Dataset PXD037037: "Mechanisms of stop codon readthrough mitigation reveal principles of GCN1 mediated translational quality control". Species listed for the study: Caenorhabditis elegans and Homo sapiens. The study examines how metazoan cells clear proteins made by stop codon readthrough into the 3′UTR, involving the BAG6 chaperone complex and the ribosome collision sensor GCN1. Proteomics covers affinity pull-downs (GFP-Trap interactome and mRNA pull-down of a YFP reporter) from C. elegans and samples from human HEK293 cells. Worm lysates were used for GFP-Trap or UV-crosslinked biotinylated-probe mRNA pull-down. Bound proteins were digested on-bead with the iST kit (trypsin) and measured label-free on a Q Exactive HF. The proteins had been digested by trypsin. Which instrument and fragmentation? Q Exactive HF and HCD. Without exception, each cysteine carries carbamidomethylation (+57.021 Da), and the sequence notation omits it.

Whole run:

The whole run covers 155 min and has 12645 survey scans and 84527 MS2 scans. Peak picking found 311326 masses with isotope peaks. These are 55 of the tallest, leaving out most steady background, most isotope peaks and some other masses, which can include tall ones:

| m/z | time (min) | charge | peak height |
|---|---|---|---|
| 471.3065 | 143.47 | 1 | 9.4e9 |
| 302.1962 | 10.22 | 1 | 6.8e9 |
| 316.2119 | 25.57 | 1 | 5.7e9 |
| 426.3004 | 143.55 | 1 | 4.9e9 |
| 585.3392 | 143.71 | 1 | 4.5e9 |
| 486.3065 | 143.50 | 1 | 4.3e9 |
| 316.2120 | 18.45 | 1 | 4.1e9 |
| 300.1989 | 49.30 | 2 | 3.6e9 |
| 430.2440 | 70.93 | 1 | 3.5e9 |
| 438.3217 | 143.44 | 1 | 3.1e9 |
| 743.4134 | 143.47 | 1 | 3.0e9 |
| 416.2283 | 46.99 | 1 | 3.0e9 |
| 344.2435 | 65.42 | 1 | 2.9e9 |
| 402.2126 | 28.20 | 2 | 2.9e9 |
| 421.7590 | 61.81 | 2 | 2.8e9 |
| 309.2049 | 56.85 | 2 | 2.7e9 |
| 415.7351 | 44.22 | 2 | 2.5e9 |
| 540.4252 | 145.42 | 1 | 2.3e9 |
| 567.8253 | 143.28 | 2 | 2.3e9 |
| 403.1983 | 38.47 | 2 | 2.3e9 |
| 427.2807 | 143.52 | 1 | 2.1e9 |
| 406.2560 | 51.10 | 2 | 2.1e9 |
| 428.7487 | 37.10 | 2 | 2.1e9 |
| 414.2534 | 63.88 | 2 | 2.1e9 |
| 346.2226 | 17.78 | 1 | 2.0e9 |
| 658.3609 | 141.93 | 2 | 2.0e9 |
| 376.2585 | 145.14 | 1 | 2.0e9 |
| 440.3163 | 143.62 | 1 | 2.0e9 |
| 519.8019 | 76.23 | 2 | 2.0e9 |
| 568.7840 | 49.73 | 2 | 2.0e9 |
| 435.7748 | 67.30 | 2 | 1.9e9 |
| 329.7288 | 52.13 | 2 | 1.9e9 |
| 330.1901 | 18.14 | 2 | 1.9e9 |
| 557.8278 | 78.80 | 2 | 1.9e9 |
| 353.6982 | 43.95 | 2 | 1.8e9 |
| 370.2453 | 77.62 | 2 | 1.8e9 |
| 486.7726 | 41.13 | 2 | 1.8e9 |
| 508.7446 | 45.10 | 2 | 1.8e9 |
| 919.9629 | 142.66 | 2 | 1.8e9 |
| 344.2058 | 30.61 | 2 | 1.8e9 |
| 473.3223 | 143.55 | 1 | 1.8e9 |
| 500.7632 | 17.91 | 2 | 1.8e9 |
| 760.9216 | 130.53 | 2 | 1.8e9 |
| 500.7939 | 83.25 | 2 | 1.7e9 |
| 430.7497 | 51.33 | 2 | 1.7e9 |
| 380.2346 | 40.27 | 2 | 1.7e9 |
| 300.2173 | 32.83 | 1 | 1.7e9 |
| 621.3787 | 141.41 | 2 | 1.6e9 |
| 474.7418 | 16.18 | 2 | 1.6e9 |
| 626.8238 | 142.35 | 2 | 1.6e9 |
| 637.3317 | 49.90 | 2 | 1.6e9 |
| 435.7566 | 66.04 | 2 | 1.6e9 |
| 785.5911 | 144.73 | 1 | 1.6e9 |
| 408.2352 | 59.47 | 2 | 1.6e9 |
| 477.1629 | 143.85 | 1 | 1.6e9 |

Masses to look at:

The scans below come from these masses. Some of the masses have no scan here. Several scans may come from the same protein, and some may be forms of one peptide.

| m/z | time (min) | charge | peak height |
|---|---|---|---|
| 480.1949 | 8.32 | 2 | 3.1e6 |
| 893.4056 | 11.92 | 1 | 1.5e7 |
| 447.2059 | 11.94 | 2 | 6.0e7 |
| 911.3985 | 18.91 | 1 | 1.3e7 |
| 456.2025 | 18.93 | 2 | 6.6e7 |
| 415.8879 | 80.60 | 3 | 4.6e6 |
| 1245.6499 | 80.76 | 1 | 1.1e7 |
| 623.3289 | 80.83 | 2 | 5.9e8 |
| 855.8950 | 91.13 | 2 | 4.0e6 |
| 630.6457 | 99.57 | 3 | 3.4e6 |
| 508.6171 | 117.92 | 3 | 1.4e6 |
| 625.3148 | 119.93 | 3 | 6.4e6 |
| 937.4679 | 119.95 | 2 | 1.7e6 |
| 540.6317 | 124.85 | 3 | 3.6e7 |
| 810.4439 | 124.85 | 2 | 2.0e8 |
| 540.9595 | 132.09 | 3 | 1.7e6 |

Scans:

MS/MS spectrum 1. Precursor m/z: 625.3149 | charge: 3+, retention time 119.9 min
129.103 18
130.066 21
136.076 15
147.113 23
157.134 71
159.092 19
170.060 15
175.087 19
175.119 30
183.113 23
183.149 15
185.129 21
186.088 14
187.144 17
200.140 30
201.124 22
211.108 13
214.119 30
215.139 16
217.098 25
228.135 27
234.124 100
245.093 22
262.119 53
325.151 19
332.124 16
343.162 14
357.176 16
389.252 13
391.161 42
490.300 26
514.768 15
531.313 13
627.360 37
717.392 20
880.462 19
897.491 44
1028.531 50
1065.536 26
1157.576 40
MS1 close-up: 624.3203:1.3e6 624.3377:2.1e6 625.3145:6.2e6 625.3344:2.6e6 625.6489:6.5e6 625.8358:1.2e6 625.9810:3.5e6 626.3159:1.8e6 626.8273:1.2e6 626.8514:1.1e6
Annotation: y1 (175.119), y3 (389.252), y4 (490.300), y5 (627.360), y8 (897.491), y9 (1028.531), y9(2+) (514.768), y10 (1157.576), b2 (262.119), b3 (391.161), y8-17 (880.462), b2-17 (245.093), a2 (234.124), int TL-28 (187.144), int NL-28 (200.140), int VN (214.119), int TL (215.139), int NL (228.135), int EVN-18 (325.151), int EVN (343.162), int NLE (357.176)
Candidates, best first:
1. NFEVNLEMGNVHTLTR (confidence 99%)

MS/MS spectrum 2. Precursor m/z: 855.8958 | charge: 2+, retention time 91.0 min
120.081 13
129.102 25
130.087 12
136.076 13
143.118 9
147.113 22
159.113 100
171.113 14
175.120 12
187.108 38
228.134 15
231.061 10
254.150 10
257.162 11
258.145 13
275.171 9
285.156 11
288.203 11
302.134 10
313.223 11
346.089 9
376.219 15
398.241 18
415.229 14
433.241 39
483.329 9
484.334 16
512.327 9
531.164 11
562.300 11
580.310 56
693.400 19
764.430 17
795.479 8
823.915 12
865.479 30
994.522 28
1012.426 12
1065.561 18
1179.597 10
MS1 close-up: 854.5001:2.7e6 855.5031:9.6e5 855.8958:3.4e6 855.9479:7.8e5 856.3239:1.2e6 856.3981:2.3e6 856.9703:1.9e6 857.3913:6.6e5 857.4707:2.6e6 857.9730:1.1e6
Annotation: y1 (147.113), y2 (275.171), y3 (376.219), y4 (433.241), y5 (580.310), y6 (693.400), y7 (764.430), y8 (865.479), y9 (994.522), y10 (1065.561), y11 (1179.597), b2 (187.108), b3 (302.134), y1-18 (129.102), y1-17 (130.087), y2-18 (257.162), y2-17 (258.145), y4-18 (415.229), y5-18 (562.300), a2 (159.113), int DD (231.061), int DDD (346.089), imm. F (120.081)
Candidates, best first:
1. SVDDDNAETAIFGTQK (confidence 99%)

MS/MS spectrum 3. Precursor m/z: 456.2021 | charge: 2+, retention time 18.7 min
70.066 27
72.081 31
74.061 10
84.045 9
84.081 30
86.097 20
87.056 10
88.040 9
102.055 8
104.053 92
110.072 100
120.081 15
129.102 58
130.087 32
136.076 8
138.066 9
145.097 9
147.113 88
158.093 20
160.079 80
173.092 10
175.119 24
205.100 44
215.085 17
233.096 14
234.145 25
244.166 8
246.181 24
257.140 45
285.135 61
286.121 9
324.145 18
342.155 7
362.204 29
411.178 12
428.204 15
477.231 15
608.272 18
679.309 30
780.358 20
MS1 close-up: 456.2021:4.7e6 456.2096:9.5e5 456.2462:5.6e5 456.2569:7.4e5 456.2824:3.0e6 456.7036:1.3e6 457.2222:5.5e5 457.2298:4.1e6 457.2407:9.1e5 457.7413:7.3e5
Annotation: y1 (147.113), y2 (234.145), y4 (362.204), y5 (477.231), y6 (608.272), y7 (679.309), y8 (780.358), b2 (233.096), y1-18 (129.102), y1-17 (130.087), y4-17(2+) (173.092), b2-18 (215.085), b3-18 (286.121), a2 (205.100), imm. T (74.061), imm. K-17 (84.081), imm. D (88.040), imm. M (104.053)
Candidates, best first:
1. MTAMDGASK (confidence 99%)

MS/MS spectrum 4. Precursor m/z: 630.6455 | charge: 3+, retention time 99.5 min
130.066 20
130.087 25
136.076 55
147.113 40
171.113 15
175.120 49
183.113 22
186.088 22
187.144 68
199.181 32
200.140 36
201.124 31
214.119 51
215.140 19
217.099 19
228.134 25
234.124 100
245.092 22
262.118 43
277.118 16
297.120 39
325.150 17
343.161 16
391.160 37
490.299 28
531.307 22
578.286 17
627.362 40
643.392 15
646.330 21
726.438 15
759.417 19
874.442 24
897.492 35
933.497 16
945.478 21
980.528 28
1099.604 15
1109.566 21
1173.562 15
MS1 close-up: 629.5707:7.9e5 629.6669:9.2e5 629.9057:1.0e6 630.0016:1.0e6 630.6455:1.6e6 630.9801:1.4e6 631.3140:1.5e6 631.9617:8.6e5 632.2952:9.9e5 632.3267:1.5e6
Compared with scan 1, this peptide measures about 15.99 Da heavier. Shared peaks include scan 1's b2, b3, y1, y4, y5 and y8. Shifted by that mass: scan 1's y10 to 1173.562.
Annotation: y1 (175.120), y4 (490.299), y5 (627.362), y6 (726.438), y8 (897.492), y10 (1173.562), b2 (262.118), b3 (391.160), y9-64 (980.528), y10-64 (1109.566), y10-18(2+) (578.286), b2-17 (245.092), a2 (234.124), int EVN-18 (325.150), int EVN (343.161)
Candidates, best first:
1. NFEVNLEM[Oxidation]GNVHTLTR (confidence 99%)

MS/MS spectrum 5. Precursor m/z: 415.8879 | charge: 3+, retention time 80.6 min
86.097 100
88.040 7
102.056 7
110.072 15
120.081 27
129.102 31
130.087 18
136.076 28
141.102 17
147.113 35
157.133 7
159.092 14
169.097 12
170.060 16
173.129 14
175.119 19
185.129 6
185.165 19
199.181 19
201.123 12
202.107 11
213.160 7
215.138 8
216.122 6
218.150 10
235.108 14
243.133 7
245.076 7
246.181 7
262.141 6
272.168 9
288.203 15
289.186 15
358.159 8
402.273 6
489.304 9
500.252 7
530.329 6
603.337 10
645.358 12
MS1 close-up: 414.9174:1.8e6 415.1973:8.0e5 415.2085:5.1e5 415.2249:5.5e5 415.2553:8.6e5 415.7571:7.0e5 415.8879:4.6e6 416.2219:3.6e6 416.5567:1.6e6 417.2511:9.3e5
Annotation: y1 (147.113), y2 (218.150), y3 (289.186), y4 (402.273), y5 (489.304), b2 (169.097), b5 (500.252), y1-18 (129.102), y1-17 (130.087), y2-17 (201.123), a2 (141.102), int IA-28 (157.133), int IA (185.129), int SF (235.108), imm. L/I (86.097), imm. D (88.040), imm. F (120.081)
Candidates, best first:
1. APPSFADASIAAK (confidence 99%)

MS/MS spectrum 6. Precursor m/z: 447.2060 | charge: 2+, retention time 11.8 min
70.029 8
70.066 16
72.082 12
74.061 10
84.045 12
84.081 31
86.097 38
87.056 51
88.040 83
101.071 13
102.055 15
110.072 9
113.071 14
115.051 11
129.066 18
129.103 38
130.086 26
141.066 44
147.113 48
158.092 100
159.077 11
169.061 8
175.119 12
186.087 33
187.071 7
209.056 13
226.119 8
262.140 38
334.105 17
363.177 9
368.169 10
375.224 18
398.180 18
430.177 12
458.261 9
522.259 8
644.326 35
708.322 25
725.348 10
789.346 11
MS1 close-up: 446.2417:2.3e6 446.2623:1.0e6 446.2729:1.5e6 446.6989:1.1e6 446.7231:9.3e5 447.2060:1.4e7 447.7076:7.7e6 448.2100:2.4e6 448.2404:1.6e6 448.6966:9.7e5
Annotation: y1 (147.113), y2 (262.140), y3 (375.224), y4 (522.259), y6 (708.322), b2 (186.087), y1-18 (129.103), y1-17 (130.086), y4-64 (458.261), y6-64 (644.326), b2-17 (169.061), a1 (87.056), a2 (158.092), int AG-28 (101.071), int AG (129.066), int GE-28 (159.077), int GE (187.071), int GEM[Oxidation] (334.105), imm. E-18 (84.045), imm. K-17 (84.081), imm. L/I (86.097), imm. D (88.040), imm. E (102.055)
Candidates, best first:
1. NAGEM[Oxidation]IDK (confidence 99%)

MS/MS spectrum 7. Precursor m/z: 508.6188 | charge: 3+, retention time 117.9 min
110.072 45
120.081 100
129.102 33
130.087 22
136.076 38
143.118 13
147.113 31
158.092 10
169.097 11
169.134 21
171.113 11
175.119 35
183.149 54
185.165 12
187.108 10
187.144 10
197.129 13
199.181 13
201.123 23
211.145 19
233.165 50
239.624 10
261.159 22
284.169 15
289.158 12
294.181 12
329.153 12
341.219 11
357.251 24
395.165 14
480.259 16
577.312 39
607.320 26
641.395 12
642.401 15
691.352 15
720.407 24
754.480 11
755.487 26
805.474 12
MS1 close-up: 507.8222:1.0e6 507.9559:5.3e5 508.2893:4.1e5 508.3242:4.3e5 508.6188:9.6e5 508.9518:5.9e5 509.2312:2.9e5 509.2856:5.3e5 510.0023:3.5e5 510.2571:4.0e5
Annotation: y1 (175.119), y4 (480.259), y5 (577.312), y5(2+) (289.158), y6 (691.352), b4 (395.165), b6 (607.320), b7 (720.407), y1-17 (158.092), int LIN (341.219), imm. H (110.072), imm. F (120.081)
Candidates, best first:
1. EAHGLVLINPTGFR (confidence 99%)

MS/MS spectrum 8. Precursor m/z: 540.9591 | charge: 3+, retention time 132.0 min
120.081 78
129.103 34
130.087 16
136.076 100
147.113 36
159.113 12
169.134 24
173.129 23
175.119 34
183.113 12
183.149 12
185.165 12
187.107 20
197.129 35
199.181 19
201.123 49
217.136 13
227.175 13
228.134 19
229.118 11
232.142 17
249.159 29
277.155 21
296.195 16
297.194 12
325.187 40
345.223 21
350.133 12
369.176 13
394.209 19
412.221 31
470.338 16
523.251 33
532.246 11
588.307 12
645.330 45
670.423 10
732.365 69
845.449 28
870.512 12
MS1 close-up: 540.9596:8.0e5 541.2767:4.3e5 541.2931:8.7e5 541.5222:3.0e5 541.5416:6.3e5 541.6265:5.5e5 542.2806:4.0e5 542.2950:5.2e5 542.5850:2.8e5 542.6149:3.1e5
Annotation: y1 (175.119), y2 (232.142), y3 (345.223), y5 (588.307), y6 (645.330), y7 (732.365), y8 (845.449), b2 (277.155), b5-18 (532.246), a2 (249.159), int YAN[Deamidated] (350.133), imm. Y (136.076)
Candidates, best first:
1. LYAN[Deamidated]SILLSGNEIGR (confidence 95%)

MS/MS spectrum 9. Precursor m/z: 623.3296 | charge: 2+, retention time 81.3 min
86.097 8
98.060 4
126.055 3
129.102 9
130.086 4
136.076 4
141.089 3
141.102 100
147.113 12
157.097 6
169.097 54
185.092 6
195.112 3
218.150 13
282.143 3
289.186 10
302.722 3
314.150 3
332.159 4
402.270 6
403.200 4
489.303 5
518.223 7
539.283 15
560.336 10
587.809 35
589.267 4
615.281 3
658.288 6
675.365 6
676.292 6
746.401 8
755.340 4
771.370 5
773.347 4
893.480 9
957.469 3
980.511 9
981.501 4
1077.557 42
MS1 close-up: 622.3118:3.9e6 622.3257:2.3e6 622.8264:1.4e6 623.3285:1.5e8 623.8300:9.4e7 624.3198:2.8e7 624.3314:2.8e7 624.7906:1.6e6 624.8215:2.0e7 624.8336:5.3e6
Same neutral mass as scan 5, in a different charge state. The peaks in common include scan 5's b2, y1, y2, y3, y4 and y5.
Annotation: y1 (147.113), y2 (218.150), y3 (289.186), y4 (402.270), y5 (489.303), y6 (560.336), y7 (675.365), y8 (746.401), y9 (893.480), y10 (980.511), y11 (1077.557), y11(2+) (539.283), y12(2+) (587.809), b2 (169.097), b10 (957.469), y1-18 (129.102), y1-17 (130.086), a2 (141.102), int PS-28 (157.097), int PS (185.092), int PP (195.112), int PPS (282.143), int PSF-18 (314.150), int PSF (332.159), int PSFA (403.200), int PSFAD (518.223), int PPSFAD (615.281), imm. L/I (86.097)
Candidates, best first:
1. APPSFADASIAAK (confidence 99%)

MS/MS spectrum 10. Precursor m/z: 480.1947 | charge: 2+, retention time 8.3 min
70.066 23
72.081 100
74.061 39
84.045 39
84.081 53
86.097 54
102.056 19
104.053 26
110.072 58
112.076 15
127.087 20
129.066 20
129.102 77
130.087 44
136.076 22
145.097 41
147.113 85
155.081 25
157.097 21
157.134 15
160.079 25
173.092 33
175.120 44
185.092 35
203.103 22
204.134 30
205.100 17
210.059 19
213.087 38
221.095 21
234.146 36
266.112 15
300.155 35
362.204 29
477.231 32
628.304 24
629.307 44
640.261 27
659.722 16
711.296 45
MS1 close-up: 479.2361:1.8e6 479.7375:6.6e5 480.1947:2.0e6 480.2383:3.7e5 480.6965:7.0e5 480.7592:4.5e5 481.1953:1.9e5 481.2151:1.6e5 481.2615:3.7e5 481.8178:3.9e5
Against scan 3, this peptide measures about 47.99 Da heavier. The peaks in common include that scan's y1, y2, y4 and y5.
Annotation: y1 (147.113), y2 (234.146), y4 (362.204), y5 (477.231), y6 (640.261), y7 (711.296), y1-18 (129.102), y1-17 (130.087), y4-17(2+) (173.092), b2-64 (185.092), a2 (221.095), imm. T (74.061), imm. K-17 (84.081), imm. M (104.053)
Candidates, best first:
1. M[Oxidation]TAM[Dioxidation]DGASK (confidence 90%)

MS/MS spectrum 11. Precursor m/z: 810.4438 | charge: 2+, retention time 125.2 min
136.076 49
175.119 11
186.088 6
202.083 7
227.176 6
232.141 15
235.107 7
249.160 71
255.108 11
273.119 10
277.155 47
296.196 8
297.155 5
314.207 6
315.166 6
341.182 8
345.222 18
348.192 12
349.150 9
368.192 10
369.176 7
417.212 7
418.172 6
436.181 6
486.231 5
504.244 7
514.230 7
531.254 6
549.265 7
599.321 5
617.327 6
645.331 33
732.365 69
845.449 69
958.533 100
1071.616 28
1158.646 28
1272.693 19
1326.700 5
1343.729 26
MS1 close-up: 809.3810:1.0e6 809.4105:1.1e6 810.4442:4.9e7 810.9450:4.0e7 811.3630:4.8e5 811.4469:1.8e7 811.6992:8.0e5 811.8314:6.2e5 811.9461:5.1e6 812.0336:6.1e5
Compared with scan 8, the neutral mass is about 0.98 Da lighter. Recurring here: that scan's b2, y1, y2, y3, y6, y7 and y8.
Annotation: y1 (175.119), y2 (232.141), y3 (345.222), y6 (645.331), y7 (732.365), y8 (845.449), y9 (958.533), y10 (1071.616), y11 (1158.646), y12 (1272.693), y13 (1343.729), b2 (277.155), b3 (348.192), b5 (549.265), y13-17 (1326.700), b5-18 (531.254), a2 (249.160), int AN (186.088), int NS (202.083), int IL (227.176), int YA (235.107), int ANS-18 (255.108), int ANS (273.119), int SIL-18 (296.196), int NSI-18 (297.155), int SIL (314.207), int NSI (315.166), int YAN (349.150), int YANS (436.181), imm. Y (136.076)
Candidates, best first:
1. LYANSILLSGNEIGR (confidence 99%)

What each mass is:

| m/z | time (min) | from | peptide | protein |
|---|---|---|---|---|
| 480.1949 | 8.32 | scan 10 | M[Oxidation]TAM[Dioxidation]DGASK | F-ATPase gamma subunit (Q95XJ0) |
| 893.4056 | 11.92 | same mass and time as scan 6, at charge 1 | NAGEM[Oxidation]IDK | F-ATPase gamma subunit (Q95XJ0) |
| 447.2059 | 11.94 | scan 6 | NAGEM[Oxidation]IDK | F-ATPase gamma subunit (Q95XJ0) |
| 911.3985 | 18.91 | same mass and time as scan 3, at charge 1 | MTAMDGASK | F-ATPase gamma subunit (Q95XJ0) |
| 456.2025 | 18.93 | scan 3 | MTAMDGASK | F-ATPase gamma subunit (Q95XJ0) |
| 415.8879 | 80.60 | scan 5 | APPSFADASIAAK | F-ATPase gamma subunit (Q95XJ0) |
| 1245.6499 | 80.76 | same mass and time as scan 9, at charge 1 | APPSFADASIAAK | F-ATPase gamma subunit (Q95XJ0) |
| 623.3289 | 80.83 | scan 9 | APPSFADASIAAK | F-ATPase gamma subunit (Q95XJ0) |
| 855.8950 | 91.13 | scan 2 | SVDDDNAETAIFGTQK | coq-8 |
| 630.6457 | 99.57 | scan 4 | NFEVNLEM[Oxidation]GNVHTLTR | coq-8 |
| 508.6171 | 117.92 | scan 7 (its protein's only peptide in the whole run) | EAHGLVLINPTGFR | AB hydrolase-1 domain-containing protein (Q9N4E1) (rests on one peptide) |
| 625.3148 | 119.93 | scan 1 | NFEVNLEMGNVHTLTR | coq-8 |
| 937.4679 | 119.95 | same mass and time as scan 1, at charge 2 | NFEVNLEMGNVHTLTR | coq-8 |
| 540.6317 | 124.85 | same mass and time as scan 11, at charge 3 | LYANSILLSGNEIGR | F-ATPase gamma subunit (Q95XJ0) |
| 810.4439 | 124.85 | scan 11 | LYANSILLSGNEIGR | F-ATPase gamma subunit (Q95XJ0) |
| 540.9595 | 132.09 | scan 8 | LYAN[Deamidated]SILLSGNEIGR | F-ATPase gamma subunit (Q95XJ0) |

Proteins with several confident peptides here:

- Scans 1, 2 and 4: 2 peptides of Atypical kinase coq-8, mitochondrial (coq-8, Q18486). These scans cover residues 257-272 and 285-300 of its 755 residues.
- Scans 3, 5, 6, 8, 9, 10 and 11: 4 peptides of F-ATPase gamma subunit (CELE_Y69A2AR.18, Q95XJ0). These scans cover residues 146-173 and 256-272 of its 299 residues.